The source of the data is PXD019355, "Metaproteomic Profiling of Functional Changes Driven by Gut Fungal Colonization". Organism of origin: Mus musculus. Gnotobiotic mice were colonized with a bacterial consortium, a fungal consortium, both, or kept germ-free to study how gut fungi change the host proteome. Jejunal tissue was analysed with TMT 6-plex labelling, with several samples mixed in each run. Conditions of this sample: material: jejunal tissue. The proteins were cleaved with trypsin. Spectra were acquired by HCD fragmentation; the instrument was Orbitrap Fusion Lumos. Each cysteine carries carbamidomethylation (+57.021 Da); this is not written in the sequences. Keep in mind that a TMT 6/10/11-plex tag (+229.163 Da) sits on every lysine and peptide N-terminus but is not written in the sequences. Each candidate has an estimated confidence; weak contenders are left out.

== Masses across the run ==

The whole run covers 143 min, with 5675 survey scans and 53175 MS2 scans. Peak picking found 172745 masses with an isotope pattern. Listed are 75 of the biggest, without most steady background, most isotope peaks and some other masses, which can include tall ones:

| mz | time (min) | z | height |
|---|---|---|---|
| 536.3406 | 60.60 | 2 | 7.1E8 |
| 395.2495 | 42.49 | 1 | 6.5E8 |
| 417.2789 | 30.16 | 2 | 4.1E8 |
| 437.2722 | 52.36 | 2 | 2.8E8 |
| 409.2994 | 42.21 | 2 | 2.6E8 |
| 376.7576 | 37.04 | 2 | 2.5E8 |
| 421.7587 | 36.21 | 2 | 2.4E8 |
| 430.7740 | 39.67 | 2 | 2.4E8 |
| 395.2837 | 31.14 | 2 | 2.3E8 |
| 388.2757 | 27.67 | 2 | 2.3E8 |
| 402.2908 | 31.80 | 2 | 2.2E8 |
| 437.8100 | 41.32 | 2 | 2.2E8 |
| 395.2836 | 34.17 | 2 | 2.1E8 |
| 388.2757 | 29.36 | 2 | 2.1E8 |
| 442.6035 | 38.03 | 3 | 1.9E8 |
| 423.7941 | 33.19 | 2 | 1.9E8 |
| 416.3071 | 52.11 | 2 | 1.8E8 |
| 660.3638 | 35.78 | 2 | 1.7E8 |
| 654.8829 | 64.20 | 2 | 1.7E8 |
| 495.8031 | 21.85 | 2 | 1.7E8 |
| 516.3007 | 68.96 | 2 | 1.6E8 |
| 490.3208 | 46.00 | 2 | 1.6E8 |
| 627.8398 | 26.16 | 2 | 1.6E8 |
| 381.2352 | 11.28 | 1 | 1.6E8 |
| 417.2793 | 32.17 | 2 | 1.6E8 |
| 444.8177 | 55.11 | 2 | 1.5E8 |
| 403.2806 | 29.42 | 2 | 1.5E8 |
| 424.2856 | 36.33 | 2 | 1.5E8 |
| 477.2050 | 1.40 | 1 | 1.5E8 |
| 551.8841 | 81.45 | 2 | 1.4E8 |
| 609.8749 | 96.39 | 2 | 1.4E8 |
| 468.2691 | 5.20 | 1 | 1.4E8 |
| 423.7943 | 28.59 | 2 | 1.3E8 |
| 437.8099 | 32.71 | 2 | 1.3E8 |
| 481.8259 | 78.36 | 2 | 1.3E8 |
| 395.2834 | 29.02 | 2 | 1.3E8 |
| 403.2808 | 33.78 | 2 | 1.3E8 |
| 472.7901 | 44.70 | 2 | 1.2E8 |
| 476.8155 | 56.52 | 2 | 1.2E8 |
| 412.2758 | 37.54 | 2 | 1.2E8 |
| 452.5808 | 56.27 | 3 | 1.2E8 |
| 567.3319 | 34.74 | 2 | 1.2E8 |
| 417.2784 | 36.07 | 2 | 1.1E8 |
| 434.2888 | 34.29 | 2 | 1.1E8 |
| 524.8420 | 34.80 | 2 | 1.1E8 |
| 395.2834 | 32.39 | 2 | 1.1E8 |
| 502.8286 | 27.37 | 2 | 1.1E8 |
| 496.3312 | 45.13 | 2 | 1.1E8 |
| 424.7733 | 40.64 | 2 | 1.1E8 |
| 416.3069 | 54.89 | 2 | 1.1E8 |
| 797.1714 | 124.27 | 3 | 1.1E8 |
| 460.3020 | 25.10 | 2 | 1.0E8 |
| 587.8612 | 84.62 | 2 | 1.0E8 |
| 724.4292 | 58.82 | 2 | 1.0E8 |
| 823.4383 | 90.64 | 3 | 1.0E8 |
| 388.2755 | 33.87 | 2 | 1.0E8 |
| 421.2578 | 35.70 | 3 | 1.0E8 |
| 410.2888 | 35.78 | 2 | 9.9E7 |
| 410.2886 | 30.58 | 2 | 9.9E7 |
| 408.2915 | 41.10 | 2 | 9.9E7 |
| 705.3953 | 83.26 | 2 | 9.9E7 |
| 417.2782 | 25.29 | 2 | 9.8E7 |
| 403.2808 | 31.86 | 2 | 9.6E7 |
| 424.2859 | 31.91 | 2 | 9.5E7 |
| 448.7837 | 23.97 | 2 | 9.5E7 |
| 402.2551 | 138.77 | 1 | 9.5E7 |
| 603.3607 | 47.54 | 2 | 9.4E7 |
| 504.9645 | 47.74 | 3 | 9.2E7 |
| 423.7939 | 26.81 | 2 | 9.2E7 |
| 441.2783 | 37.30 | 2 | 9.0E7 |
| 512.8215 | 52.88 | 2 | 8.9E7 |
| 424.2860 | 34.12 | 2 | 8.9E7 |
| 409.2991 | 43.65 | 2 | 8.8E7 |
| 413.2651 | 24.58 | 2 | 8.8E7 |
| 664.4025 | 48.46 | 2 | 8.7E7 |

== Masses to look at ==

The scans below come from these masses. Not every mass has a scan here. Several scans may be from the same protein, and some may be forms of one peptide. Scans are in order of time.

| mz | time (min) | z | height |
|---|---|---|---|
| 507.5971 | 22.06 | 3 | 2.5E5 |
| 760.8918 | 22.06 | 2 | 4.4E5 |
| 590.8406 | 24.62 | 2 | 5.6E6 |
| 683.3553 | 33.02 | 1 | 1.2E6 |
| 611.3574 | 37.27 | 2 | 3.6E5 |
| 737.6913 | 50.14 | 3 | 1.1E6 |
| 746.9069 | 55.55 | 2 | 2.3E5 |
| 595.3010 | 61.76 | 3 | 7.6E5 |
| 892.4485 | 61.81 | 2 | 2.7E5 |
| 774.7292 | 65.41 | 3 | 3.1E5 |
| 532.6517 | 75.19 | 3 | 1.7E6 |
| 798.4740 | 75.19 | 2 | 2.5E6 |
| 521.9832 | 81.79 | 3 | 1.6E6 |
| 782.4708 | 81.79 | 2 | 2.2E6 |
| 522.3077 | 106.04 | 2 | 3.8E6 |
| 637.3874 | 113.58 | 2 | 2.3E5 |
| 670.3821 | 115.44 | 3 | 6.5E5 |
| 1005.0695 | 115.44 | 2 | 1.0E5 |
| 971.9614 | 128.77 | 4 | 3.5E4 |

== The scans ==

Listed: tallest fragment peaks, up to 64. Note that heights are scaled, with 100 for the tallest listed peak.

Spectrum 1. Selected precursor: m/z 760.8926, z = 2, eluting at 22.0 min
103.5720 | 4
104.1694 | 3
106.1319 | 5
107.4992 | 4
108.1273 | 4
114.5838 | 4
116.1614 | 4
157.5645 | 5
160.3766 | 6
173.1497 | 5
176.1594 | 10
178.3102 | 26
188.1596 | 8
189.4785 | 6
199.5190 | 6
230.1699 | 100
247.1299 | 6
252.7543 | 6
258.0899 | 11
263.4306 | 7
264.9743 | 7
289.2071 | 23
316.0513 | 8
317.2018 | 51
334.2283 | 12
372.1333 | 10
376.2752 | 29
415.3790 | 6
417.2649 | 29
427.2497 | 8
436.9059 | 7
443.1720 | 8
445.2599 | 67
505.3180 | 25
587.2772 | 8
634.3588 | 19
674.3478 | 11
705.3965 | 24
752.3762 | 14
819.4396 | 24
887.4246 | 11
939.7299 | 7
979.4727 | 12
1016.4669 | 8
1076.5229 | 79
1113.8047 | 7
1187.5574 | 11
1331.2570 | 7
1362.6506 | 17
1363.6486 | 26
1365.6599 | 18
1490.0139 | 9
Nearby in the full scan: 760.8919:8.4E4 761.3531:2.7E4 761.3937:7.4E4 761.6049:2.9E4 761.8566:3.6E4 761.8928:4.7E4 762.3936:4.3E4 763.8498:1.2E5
Top candidate: SQPCNAEEK (0.99)
Protein: Mucin-13 (Muc13, P19467)
Annotation: 376.2752 is y1+ +K | 505.3180 is y2+ +E | 634.3588 is y3+ +E | 705.3965 is y4+ +A | 819.4396 is y5+ +N | 979.4727 is y6+ +C | 1076.5229 is y7+ +P | 317.2018 is b1+ +S | 445.2599 is b2+ +Q | 887.4246 is b6+ | 1016.4669 is b7+ +E | 1187.5574 is y8-NH3+ | 427.2497 is b2-H2O+ | 289.2071 is a1+ | 417.2649 is a2+ | 752.3762 is parent-NH3++ | 258.0899 is internal PC | 372.1333 is internal PCN | 443.1720 is internal PCNA | 230.1699 is tag ion

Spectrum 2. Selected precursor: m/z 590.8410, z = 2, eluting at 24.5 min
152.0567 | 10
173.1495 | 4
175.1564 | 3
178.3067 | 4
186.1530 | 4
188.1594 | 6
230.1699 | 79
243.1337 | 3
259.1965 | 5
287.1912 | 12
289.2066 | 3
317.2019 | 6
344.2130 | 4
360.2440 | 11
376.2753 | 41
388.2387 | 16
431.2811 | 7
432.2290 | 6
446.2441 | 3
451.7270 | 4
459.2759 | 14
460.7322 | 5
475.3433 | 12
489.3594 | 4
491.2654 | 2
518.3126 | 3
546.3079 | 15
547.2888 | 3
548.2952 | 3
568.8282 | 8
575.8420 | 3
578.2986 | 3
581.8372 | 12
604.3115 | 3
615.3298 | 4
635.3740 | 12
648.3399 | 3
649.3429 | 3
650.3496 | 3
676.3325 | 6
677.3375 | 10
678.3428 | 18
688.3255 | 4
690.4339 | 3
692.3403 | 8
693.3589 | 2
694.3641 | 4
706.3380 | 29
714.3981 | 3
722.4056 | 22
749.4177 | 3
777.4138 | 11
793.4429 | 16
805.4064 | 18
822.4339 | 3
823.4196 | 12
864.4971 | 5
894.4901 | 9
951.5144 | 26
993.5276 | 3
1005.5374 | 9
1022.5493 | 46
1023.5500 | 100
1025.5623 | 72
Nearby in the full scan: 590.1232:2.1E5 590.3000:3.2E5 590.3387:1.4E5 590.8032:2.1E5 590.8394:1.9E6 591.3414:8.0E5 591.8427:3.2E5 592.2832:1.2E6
Top candidate: GTASCVK (0.99)
Protein: Mucin-13 (Muc13, P19467)
Annotation: 376.2753 is y1+ +K | 475.3433 is y2+ +V | 635.3740 is y3+ +C | 722.4056 is y4+ +S | 793.4429 is y5+ +A | 894.4901 is y6+ +T | 287.1912 is b1+ +G | 388.2387 is b2+ +T | 459.2759 is b3+ +A | 546.3079 is b4+ +S | 706.3380 is b5+ +C | 805.4064 is b6+ +V | 688.3255 is b5-H2O+ | 259.1965 is a1+ | 360.2440 is a2+ | 431.2811 is a3+ | 518.3126 is a4+ | 678.3428 is a5+ | 777.4138 is a6+ | 581.8372 is parent-H2O++ | 230.1699 is tag ion

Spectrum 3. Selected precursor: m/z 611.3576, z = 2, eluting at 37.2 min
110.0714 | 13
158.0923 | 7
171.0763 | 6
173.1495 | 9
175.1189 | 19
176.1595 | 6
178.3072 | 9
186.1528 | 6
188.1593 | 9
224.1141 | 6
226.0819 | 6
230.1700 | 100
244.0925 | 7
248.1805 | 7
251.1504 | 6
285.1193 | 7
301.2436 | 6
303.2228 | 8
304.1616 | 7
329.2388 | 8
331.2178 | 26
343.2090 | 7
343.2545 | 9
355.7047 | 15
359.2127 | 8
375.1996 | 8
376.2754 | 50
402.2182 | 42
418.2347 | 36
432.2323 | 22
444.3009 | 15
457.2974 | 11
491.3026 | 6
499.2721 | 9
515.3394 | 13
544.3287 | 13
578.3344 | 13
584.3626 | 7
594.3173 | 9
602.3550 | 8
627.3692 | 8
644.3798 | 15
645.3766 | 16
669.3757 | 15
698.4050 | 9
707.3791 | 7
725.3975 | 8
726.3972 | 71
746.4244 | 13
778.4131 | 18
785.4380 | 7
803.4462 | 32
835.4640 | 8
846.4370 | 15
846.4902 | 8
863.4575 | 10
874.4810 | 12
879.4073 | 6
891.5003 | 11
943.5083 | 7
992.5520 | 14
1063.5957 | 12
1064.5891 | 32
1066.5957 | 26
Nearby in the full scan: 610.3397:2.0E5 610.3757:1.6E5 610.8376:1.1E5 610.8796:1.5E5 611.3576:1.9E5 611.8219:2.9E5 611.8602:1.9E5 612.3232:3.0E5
Top candidate: TLAESDK (0.99)
Protein: Nuclear cap-binding protein subunit 1 (Ncbp1, Q3UYV9)
Annotation: 376.2754 is y1+ +K | 491.3026 is y2+ +D | 578.3344 is y3+ +S | 707.3791 is y4+ +E | 778.4131 is y5+ +A | 891.5003 is y6+ +L | 331.2178 is b1+ +T | 444.3009 is b2+ +L | 515.3394 is b3+ +A | 644.3798 is b4+ +E | 846.4370 is b6+ +SD | 303.2228 is a1+ | 602.3550 is parent-H2O++ | 230.1700 is tag ion

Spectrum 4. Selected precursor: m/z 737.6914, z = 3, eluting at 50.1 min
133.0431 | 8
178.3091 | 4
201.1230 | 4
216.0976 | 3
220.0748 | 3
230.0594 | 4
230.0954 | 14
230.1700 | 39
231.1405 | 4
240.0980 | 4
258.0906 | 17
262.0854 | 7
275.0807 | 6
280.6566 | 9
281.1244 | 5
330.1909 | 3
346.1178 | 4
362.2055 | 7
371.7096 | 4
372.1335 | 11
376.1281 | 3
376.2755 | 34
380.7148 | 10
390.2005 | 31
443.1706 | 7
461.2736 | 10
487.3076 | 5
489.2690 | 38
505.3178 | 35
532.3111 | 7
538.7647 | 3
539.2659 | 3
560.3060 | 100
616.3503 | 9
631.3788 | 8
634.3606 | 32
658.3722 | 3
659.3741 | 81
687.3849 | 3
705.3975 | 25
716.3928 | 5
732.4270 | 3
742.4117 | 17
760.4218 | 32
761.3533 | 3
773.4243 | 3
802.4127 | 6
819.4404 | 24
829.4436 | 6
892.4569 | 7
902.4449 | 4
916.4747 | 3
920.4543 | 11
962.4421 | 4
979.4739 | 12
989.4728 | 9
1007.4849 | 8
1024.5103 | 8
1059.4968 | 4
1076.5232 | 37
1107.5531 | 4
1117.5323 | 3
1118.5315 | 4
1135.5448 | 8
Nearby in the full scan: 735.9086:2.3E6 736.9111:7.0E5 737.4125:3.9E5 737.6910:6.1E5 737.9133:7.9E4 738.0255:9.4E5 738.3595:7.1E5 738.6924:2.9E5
Against scan 1, this peptide measures about 690.28 Da heavier. The peaks in common include that scan's y1+, y2+, y3+, y4+, y5+, y6+ and y7+. Shifted by that mass: scan 1's b1+ to 1007.4849 (b7+ here), b2+ to 1135.5448 (b8+ here).
Top candidate: CVAVTCSQPCNAEEK (0.99)
Protein: Mucin-13 (Muc13, P19467)
Annotation: 376.2755 is y1+ +K | 505.3178 is y2+ +E | 634.3606 is y3+ +E | 705.3975 is y4+ +A | 819.4404 is y5+ +N | 979.4739 is y6+ +C | 1076.5232 is y7+ +P | 538.7647 is y7++ | 390.2005 is b1+ +C | 489.2690 is b2+ +V | 560.3060 is b3+ +A | 659.3741 is b4+ +V | 760.4218 is b5+ +T | 920.4543 is b6+ +C | 1007.4849 is b7+ +S | 1135.5448 is b8+ +Q | 487.3076 is y2-H2O+ | 616.3503 is y3-H2O+ | 687.3849 is y4-H2O+ | 802.4127 is y5-NH3+ | 962.4421 is y6-NH3+ | 1059.4968 is y7-NH3+ | 742.4117 is b5-H2O+ | 902.4449 is b6-H2O+ | 989.4728 is b7-H2O+ | 1117.5323 is b8-H2O+ | 362.2055 is a1+ | 461.2736 is a2+ | 532.3111 is a3+ | 631.3788 is a4+ | 732.4270 is a5+ | 892.4569 is a6+ | 1107.5531 is a8+ | 201.1230 is internal VT | 216.0976 is internal SQ | 230.0954 is internal PC-CO | 258.0906 is internal PC | 262.0854 is internal TC | 275.0807 is internal CN | 346.1178 is internal CNA | 372.1335 is internal PCN | 376.1281 is internal CSQ | 443.1706 is internal PCNA | 133.0431 is Imm-C(cam) | 230.1700 is tag ion | 539.2659 is y7++ isotope | 1118.5315 is b8-H2O+ isotope

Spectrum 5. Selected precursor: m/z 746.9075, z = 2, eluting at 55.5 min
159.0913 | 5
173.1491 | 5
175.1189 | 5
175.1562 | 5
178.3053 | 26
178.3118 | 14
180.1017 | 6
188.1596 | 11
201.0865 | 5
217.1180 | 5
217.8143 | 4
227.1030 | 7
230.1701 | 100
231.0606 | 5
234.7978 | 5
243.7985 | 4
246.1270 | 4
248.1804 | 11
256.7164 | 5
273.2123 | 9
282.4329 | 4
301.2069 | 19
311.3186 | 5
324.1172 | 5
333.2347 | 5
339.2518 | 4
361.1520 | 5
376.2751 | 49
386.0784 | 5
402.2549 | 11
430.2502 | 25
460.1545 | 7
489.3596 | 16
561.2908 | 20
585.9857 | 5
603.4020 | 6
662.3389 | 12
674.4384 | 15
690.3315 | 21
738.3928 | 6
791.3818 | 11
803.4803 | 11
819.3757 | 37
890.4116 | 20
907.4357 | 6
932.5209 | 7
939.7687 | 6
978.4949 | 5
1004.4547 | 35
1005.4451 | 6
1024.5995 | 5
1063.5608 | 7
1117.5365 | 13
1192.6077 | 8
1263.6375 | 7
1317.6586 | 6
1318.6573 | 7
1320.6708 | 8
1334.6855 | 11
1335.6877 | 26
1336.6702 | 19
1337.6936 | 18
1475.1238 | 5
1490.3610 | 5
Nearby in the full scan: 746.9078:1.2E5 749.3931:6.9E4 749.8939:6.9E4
Top candidate: AEMEEANIK (0.99)
Protein: Dehydrogenase/reductase SDR family member 7B (Dhrs7b, Q99J47)
Annotation: 376.2751 is y1+ +K | 489.3596 is y2+ +I | 603.4020 is y3+ +N | 674.4384 is y4+ +A | 803.4803 is y5+ +E | 932.5209 is y6+ +E | 1063.5608 is y7+ +M | 1192.6077 is y8+ +E | 301.2069 is b1+ +A | 430.2502 is b2+ +E | 561.2908 is b3+ +M | 690.3315 is b4+ +E | 819.3757 is b5+ +E | 890.4116 is b6+ +A | 1004.4547 is b7+ +N | 1117.5365 is b8+ +I | 273.2123 is a1+ | 402.2549 is a2+ | 662.3389 is a4+ | 791.3818 is a5+ | 738.3928 is parent-NH3++ | 201.0865 is internal EA | 230.1701 is tag ion

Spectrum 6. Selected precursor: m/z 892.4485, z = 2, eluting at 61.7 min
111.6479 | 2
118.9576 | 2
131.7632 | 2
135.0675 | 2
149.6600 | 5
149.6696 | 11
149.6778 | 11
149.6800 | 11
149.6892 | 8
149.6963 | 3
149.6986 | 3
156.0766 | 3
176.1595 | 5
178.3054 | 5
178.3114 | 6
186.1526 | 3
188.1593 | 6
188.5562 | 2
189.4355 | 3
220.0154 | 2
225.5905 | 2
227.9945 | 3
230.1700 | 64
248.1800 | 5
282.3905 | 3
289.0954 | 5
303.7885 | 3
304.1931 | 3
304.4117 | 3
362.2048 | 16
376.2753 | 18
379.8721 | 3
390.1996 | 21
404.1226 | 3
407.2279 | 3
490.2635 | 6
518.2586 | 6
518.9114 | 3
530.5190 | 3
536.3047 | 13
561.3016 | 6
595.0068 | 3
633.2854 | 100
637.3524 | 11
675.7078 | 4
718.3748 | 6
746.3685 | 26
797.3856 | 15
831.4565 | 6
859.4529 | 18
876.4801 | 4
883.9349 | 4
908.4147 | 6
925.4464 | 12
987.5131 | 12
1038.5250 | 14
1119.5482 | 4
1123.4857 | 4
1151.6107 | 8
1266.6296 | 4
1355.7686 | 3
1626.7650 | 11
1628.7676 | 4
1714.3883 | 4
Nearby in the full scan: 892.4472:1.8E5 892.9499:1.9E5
Top candidate: CQDILQCTCK (0.99)
Protein: Mucin-13 (Muc13, P19467)
Annotation: 376.2753 is y1+ +K | 536.3047 is y2+ +C | 637.3524 is y3+ +T | 797.3856 is y4+ +C | 925.4464 is y5+ +Q | 1038.5250 is y6+ +L | 1151.6107 is y7+ +I | 1266.6296 is y8+ +D | 390.1996 is b1+ +C | 518.2586 is b2+ +Q | 633.2854 is b3+ +D | 746.3685 is b4+ +I | 859.4529 is b5+ +L | 987.5131 is b6+ +Q | 908.4147 is y5-NH3+ | 362.2048 is a1+ | 490.2635 is a2+ | 718.3748 is a4+ | 831.4565 is a5+ | 883.9349 is parent-NH3++ | 289.0954 is internal QC | 230.1700 is tag ion

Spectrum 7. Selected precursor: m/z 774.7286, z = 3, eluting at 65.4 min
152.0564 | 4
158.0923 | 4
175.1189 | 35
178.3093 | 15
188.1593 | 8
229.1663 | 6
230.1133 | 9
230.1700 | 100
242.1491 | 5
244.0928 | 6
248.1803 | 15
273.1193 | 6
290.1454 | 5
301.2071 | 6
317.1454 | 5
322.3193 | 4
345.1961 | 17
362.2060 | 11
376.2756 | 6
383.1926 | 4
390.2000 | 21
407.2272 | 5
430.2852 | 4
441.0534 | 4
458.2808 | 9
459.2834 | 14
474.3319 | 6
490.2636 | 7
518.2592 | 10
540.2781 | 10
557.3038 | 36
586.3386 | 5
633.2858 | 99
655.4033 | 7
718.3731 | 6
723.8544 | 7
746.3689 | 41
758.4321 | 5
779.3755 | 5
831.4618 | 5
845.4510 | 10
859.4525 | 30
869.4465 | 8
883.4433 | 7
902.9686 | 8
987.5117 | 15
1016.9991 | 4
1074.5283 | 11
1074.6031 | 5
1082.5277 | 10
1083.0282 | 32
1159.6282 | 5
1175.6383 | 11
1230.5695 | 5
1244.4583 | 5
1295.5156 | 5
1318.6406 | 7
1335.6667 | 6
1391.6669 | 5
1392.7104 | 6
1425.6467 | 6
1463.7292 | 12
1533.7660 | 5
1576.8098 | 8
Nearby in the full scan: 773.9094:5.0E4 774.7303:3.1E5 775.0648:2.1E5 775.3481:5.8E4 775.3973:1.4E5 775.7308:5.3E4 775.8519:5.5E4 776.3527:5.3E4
Relative to scan 6, this peptide measures about 538.28 Da heavier. Shared peaks include scan 6's b1+, b2+, b3+, b4+, b5+ and b6+. Shifted by that mass: that scan's y3+ to 1175.6383 (y8+ here), y4+ to 1335.6667 (y9+ here), y5+ to 1463.7292 (y10+ here), y6+ to 1576.8098 (y11+ here).
Top candidate: CQDILQCTCKPGLDR (0.99)
Protein: Mucin-13 (Muc13, P19467)
Annotation: 175.1189 is y1+ +R | 290.1454 is y2+ +D | 557.3038 is y5+ +PGL | 1175.6383 is y8+ +TCK | 1335.6667 is y9+ +C | 1463.7292 is y10+ +Q | 1576.8098 is y11+ +L | 845.4510 is y12++ +I | 902.9686 is y13++ +D | 390.2000 is b1+ +C | 518.2592 is b2+ +Q | 633.2858 is b3+ +D | 746.3689 is b4+ +I | 859.4525 is b5+ +L | 987.5117 is b6+ +Q | 883.4433 is b10++ | 1074.5283 is b14++ | 158.0923 is y1-NH3+ | 273.1193 is y2-NH3+ | 540.2781 is y5-NH3+ | 1318.6406 is y9-NH3+ | 723.8544 is y10-NH3++ | 1230.5695 is b8-H2O+ | 362.2060 is a1+ | 490.2636 is a2+ | 718.3731 is a4+ | 831.4618 is a5+ | 242.1491 is internal LQ | 244.0928 is internal QD | 383.1926 is internal PGLD | 779.3755 is internal CTCK | 230.1700 is tag ion

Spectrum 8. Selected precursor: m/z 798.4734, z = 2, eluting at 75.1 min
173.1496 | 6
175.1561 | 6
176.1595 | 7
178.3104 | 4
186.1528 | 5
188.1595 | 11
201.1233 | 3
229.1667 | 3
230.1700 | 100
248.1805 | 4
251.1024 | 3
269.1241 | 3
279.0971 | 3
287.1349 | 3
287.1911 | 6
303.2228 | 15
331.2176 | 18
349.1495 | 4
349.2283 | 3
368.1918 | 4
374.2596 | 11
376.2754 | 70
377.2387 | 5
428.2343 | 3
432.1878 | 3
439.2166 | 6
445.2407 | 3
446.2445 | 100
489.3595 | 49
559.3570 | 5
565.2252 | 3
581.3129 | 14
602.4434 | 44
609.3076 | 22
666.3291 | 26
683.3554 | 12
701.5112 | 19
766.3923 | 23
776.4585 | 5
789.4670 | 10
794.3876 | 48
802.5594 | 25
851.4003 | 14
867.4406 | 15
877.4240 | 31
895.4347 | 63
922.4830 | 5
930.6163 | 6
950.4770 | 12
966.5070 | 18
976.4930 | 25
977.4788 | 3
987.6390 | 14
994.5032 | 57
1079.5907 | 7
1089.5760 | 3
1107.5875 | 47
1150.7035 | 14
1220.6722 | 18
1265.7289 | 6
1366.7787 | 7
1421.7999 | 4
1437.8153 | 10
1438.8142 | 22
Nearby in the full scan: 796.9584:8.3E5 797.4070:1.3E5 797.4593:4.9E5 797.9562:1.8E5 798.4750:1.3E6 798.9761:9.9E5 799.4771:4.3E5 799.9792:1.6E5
Top candidate: TDYGQTVIIK (0.99)
Protein: Mucin-13 (Muc13, P19467)
Annotation: 376.2754 is y1+ +K | 489.3595 is y2+ +I | 602.4434 is y3+ +I | 701.5112 is y4+ +V | 802.5594 is y5+ +T | 930.6163 is y6+ +Q | 987.6390 is y7+ +G | 1150.7035 is y8+ +Y | 1265.7289 is y9+ +D | 331.2176 is b1+ +T | 446.2445 is b2+ +D | 609.3076 is b3+ +Y | 666.3291 is b4+ +G | 794.3876 is b5+ +Q | 895.4347 is b6+ +T | 994.5032 is b7+ +V | 1107.5875 is b8+ +I | 1220.6722 is b9+ +I | 428.2343 is b2-H2O+ | 877.4240 is b6-H2O+ | 976.4930 is b7-H2O+ | 977.4788 is b7-NH3+ | 1089.5760 is b8-H2O+ | 303.2228 is a1+ | 581.3129 is a3+ | 766.3923 is a5+ | 867.4406 is a6+ | 966.5070 is a7+ | 1079.5907 is a8+ | 789.4670 is parent-H2O++ | 201.1233 is internal TV | 251.1024 is internal DY-CO | 269.1241 is internal GQT-H2O | 279.0971 is internal DY | 287.1349 is internal GQT | 349.1495 is internal YGQ | 230.1700 is tag ion

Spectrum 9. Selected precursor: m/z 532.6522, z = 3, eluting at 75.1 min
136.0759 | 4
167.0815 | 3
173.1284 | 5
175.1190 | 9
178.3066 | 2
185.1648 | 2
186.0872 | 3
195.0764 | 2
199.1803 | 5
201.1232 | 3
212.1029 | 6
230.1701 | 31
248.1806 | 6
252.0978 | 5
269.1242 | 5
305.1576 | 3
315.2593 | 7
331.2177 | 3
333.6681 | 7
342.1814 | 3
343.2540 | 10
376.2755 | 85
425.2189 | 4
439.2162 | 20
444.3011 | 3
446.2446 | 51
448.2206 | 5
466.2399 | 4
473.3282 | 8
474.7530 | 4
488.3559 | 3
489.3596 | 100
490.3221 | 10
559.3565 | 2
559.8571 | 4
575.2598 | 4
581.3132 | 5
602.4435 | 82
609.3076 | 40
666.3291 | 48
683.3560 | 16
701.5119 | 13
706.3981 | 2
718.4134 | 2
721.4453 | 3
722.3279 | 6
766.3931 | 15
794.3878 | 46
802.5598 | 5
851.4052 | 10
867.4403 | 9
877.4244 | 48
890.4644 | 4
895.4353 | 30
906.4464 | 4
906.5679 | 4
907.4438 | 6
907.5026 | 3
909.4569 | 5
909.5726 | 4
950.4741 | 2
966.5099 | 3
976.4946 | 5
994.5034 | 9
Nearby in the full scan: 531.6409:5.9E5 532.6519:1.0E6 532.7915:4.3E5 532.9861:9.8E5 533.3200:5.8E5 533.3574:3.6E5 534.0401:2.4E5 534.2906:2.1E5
Same neutral mass as scan 8, at another charge and at about the same time. Recurring here: scan 8's b5+, b6+, b7+, y1+, y2+, y3+, y4+ and y5+.
Top candidate: TDYGQTVIIK (0.99)
Protein: Mucin-13 (Muc13, P19467)
Annotation: 376.2755 is y1+ +K | 489.3596 is y2+ +I | 602.4435 is y3+ +I | 701.5119 is y4+ +V | 802.5598 is y5+ +T | 331.2177 is b1+ +T | 446.2446 is b2+ +D | 609.3076 is b3+ +Y | 666.3291 is b4+ +G | 794.3878 is b5+ +Q | 895.4353 is b6+ +T | 994.5034 is b7+ +V | 877.4244 is b6-H2O+ | 976.4946 is b7-H2O+ | 581.3132 is a3+ | 766.3931 is a5+ | 867.4403 is a6+ | 966.5099 is a7+ | 173.1284 is internal TV-CO | 186.0872 is internal GQ | 201.1232 is internal TV | 136.0759 is Imm-Y | 230.1701 is tag ion

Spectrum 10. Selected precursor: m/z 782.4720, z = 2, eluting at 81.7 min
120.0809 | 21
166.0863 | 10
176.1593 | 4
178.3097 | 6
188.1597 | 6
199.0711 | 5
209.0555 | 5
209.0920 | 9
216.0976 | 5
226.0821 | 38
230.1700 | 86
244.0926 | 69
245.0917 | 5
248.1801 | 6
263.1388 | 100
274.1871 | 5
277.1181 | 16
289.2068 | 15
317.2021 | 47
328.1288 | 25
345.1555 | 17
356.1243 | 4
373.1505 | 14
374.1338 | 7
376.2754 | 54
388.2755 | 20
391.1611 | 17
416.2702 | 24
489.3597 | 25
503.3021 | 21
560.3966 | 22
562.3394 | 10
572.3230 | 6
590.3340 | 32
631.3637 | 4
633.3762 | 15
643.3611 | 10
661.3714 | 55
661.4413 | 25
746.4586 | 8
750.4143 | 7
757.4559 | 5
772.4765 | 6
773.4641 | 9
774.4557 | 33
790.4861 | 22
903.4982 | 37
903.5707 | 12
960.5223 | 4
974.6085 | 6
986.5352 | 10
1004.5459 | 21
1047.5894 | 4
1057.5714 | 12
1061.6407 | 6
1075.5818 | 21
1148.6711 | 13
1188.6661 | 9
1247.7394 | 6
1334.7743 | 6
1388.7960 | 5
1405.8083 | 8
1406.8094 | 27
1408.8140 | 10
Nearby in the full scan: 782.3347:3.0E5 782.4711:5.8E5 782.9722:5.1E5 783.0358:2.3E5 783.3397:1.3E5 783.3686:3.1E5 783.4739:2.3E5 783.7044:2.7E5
Top candidate: SVSSAIETAIK (0.99)
Protein: Mucin-13 (Muc13, P19467)
Annotation: 376.2754 is y1+ +K | 489.3597 is y2+ +I | 560.3966 is y3+ +A | 661.4413 is y4+ +T | 790.4861 is y5+ +E | 903.5707 is y6+ +I | 974.6085 is y7+ +A | 1061.6407 is y8+ +S | 1148.6711 is y9+ +S | 1247.7394 is y10+ +V | 317.2021 is b1+ +S | 416.2702 is b2+ +V | 503.3021 is b3+ +S | 590.3340 is b4+ +S | 661.3714 is b5+ +A | 774.4557 is b6+ +I | 903.4982 is b7+ +E | 1004.5459 is b8+ +T | 1075.5818 is b9+ +A | 1188.6661 is b10+ +I | 772.4765 is y5-H2O+ | 572.3230 is b4-H2O+ | 643.3611 is b5-H2O+ | 986.5352 is b8-H2O+ | 1057.5714 is b9-H2O+ | 289.2068 is a1+ | 388.2755 is a2+ | 562.3394 is a4+ | 633.3762 is a5+ | 746.4586 is a6+ | 1047.5894 is a9+ | 773.4641 is parent-H2O++ | 230.1700 is tag ion

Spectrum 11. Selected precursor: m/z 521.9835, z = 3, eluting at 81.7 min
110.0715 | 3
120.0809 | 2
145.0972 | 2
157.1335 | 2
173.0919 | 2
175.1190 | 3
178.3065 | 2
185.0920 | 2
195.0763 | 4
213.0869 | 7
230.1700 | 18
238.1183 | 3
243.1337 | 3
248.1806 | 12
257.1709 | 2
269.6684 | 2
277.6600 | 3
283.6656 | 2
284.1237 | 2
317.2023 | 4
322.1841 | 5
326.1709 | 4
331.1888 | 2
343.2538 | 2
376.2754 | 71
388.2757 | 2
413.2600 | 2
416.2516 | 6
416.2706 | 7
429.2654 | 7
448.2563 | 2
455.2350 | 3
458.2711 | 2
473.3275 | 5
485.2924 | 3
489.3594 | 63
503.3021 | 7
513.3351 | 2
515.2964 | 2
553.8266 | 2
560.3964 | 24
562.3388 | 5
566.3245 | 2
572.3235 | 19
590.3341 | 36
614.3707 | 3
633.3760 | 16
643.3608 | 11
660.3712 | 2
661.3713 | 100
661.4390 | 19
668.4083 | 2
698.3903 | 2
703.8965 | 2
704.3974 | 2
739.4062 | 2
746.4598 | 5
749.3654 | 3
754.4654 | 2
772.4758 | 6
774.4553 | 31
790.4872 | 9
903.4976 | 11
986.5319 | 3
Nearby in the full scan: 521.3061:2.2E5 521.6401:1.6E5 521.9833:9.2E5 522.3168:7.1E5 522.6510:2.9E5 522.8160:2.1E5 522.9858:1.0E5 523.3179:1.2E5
The same neutral mass as scan 10, at another charge and at about the same time. Recurring here: scan 10's b5+, b6+, b7+, y1+, y2+, y3+, y4+ and y5+.
Top candidate: SVSSAIETAIK (0.99)
Protein: Mucin-13 (Muc13, P19467)
Annotation: 376.2754 is y1+ +K | 489.3594 is y2+ +I | 560.3964 is y3+ +A | 661.4390 is y4+ +T | 790.4872 is y5+ +E | 317.2023 is b1+ +S | 416.2706 is b2+ +V | 503.3021 is b3+ +S | 590.3341 is b4+ +S | 661.3713 is b5+ +A | 774.4553 is b6+ +I | 903.4976 is b7+ +E | 772.4758 is y5-H2O+ | 566.3245 is y9-NH3++ | 485.2924 is b3-H2O+ | 572.3235 is b4-H2O+ | 643.3608 is b5-H2O+ | 986.5319 is b8-H2O+ | 388.2757 is a2+ | 562.3388 is a4+ | 633.3760 is a5+ | 746.4598 is a6+ | 145.0972 is internal TA-CO | 173.0919 is internal TA | 243.1337 is internal IE | 230.1700 is tag ion

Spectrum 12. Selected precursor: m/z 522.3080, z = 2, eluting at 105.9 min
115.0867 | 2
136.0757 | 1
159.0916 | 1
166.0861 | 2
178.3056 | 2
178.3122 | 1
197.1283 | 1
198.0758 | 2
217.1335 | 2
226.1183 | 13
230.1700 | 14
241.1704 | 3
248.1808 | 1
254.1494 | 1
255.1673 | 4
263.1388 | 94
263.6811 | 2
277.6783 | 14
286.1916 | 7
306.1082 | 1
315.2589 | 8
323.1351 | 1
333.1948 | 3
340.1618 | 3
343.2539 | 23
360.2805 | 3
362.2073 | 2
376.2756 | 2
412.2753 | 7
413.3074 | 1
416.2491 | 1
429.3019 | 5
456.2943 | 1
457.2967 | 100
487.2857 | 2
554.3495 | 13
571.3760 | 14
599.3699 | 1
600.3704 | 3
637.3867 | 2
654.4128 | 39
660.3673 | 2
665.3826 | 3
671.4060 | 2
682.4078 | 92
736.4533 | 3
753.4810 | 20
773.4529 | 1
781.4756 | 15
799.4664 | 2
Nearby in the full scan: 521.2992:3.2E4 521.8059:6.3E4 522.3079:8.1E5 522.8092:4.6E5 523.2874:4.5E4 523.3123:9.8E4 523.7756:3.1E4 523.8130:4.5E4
Top candidate: LNPQVPF (0.98)
Protein: Mucin-13 (Muc13, P19467)
Annotation: 166.0861 is y1+ +F | 263.1388 is y2+ +P | 362.2073 is y3+ +V | 343.2539 is b1+ +L | 457.2967 is b2+ +N | 554.3495 is b3+ +P | 682.4078 is b4+ +Q | 781.4756 is b5+ +V | 665.3826 is b4-NH3+ | 315.2589 is a1+ | 429.3019 is a2+ | 654.4128 is a4+ | 753.4810 is a5+ | 197.1283 is internal VP | 226.1183 is internal PQ | 340.1618 is internal NPQ | 230.1700 is tag ion

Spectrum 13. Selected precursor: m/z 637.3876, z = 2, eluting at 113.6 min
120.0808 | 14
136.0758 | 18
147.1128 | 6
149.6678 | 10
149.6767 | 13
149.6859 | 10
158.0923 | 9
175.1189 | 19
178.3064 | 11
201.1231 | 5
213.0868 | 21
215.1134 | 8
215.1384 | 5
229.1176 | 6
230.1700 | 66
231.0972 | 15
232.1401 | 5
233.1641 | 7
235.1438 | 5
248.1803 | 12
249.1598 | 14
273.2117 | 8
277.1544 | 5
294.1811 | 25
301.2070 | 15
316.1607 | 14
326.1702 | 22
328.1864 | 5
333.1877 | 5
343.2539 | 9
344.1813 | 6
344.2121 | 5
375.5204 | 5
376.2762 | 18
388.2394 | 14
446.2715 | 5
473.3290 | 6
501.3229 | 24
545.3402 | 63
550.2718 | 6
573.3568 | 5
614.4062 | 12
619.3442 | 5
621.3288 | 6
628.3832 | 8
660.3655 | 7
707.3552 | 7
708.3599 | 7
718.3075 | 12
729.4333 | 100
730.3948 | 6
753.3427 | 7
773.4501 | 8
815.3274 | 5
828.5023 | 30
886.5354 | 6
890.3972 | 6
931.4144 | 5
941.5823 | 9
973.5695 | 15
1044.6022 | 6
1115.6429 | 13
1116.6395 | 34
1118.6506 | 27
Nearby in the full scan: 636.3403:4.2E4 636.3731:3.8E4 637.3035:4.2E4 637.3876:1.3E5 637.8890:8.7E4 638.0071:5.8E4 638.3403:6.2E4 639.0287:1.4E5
Top candidate: ASLLDVITGR (0.99)
Protein: ATP-binding cassette sub-family G member 8 (Abcg8, Q9DBM0)
Annotation: 175.1189 is y1+ +R | 232.1401 is y2+ +G | 333.1877 is y3+ +T | 446.2715 is y4+ +I | 545.3402 is y5+ +V | 660.3655 is y6+ +D | 773.4501 is y7+ +L | 886.5354 is y8+ +L | 973.5695 is y9+ +S | 301.2070 is b1+ +A | 388.2394 is b2+ +S | 501.3229 is b3+ +L | 614.4062 is b4+ +L | 729.4333 is b5+ +D | 828.5023 is b6+ +V | 941.5823 is b7+ +I | 158.0923 is y1-NH3+ | 215.1134 is y2-NH3+ | 316.1607 is y3-NH3+ | 273.2117 is a1+ | 473.3290 is a3+ | 628.3832 is parent-H2O++ | 201.1231 is internal SL | 215.1384 is internal IT | 229.1176 is internal LD | 328.1864 is internal LDV | 230.1700 is tag ion

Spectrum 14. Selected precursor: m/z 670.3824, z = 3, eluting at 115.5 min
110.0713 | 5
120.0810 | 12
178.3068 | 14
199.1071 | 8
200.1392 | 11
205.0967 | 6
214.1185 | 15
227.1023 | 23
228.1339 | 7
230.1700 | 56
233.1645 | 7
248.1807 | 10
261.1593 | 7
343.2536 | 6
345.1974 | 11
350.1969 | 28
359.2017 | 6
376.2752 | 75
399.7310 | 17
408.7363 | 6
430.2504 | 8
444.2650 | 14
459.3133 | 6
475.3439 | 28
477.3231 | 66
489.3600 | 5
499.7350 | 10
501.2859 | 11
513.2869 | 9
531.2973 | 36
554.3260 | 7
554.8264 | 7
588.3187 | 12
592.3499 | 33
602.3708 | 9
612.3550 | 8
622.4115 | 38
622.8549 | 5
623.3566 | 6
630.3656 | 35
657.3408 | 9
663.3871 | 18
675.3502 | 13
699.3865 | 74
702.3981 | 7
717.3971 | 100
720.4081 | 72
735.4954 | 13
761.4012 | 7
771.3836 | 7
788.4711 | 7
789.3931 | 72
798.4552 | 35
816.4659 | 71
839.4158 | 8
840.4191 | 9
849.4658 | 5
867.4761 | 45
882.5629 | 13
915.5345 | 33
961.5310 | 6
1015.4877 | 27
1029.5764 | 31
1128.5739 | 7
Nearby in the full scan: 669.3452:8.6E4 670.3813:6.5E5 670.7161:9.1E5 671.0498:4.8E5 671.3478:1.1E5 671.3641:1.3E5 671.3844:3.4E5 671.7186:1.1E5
Top candidate: DVSVSVVNIFGADTK (0.99)
Protein: Mucin-13 (Muc13, P19467)
Annotation: 376.2752 is y1+ +K | 477.3231 is y2+ +T | 592.3499 is y3+ +D | 663.3871 is y4+ +A | 720.4081 is y5+ +G | 867.4761 is y6+ +F | 345.1974 is b1+ +D | 444.2650 is b2+ +V | 531.2973 is b3+ +S | 630.3656 is b4+ +V | 717.3971 is b5+ +S | 816.4659 is b6+ +V | 915.5345 is b7+ +V | 1029.5764 is b8+ +N | 459.3133 is y2-H2O+ | 702.3981 is y5-H2O+ | 849.4658 is y6-H2O+ | 513.2869 is b3-H2O+ | 612.3550 is b4-H2O+ | 699.3865 is b5-H2O+ | 798.4552 is b6-H2O+ | 602.3708 is a4+ | 788.4711 is a6+ | 200.1392 is internal NI-CO | 205.0967 is internal FG | 214.1185 is internal VN | 228.1339 is internal NI | 233.1645 is internal IF-CO | 261.1593 is internal IF | 120.0810 is Imm-F | 230.1700 is tag ion

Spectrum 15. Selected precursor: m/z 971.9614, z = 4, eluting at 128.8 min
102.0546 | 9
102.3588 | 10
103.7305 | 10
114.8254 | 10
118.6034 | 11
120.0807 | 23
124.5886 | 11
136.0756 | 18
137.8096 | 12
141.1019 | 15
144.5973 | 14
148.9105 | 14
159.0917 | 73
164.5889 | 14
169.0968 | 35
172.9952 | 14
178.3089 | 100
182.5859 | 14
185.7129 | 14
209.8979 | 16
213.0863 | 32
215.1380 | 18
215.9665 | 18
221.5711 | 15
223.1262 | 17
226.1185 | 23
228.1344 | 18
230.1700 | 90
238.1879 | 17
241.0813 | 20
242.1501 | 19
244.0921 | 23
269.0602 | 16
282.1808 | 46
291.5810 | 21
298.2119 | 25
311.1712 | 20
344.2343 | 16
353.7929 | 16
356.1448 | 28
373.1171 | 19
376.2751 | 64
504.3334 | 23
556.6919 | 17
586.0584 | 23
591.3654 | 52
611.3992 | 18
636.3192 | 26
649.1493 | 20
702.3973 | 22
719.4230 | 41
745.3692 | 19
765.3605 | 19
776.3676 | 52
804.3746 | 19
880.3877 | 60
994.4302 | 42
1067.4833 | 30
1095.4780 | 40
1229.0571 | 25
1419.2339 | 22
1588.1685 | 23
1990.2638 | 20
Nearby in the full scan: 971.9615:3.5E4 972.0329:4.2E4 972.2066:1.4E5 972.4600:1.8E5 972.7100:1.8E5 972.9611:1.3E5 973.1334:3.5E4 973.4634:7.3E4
Top candidate: GFSDEDNTWEPEENLDCPDLIAEFLQSQK (0.90)
Protein: Chromobox protein homolog 1 (Cbx1, P83917)
Annotation: 376.2751 is y1+ +K | 504.3334 is y2+ +Q | 591.3654 is y3+ +S | 719.4230 is y4+ +Q | 636.3192 is b4+ | 765.3605 is b5+ +E | 880.3877 is b6+ +D | 994.4302 is b7+ +N | 1095.4780 is b8+ +T | 702.3973 is y4-NH3+ | 1067.4833 is a8+ | 298.2119 is internal LIA | 356.1448 is internal EPE | 373.1171 is internal DCP | 102.0546 is Imm-E | 120.0807 is Imm-F | 159.0917 is Imm-W | 230.1700 is tag ion

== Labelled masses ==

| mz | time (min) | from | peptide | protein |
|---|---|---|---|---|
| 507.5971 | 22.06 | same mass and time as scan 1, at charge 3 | SQPCNAEEK | Muc13 |
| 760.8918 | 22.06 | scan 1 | SQPCNAEEK | Muc13 |
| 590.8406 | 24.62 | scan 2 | GTASCVK | Muc13 |
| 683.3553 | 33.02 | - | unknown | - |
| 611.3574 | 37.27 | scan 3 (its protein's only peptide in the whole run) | TLAESDK | Ncbp1 (rests on one peptide) |
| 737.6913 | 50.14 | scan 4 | CVAVTCSQPCNAEEK | Muc13 |
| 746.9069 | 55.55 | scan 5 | AEMEEANIK | Dhrs7b |
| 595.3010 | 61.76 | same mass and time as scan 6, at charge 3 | CQDILQCTCK | Muc13 |
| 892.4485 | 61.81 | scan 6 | CQDILQCTCK | Muc13 |
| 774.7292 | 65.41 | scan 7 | CQDILQCTCKPGLDR | Muc13 |
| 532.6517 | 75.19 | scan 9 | TDYGQTVIIK | Muc13 |
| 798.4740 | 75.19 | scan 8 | TDYGQTVIIK | Muc13 |
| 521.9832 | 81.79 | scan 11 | SVSSAIETAIK | Muc13 |
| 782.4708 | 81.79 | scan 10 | SVSSAIETAIK | Muc13 |
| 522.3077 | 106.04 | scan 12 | LNPQVPF | Muc13 |
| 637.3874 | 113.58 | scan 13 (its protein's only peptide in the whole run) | ASLLDVITGR | Abcg8 (rests on one peptide) |
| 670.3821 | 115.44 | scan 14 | DVSVSVVNIFGADTK | Muc13 |
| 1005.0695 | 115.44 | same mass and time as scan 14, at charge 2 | DVSVSVVNIFGADTK | Muc13 |
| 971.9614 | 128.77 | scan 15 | GFSDEDNTWEPEENLDCPDLIAEFLQSQK | Cbx1 |

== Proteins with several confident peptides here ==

- Scans 1, 2, 4, 6, 7, 8, 9, 10, 11, 12 and 14: 9 peptides of Mucin-13 (Muc13, P19467). These scans cover residues 244-250, 318-327, 346-360, 365-375 and 402-438 of its 573 residues.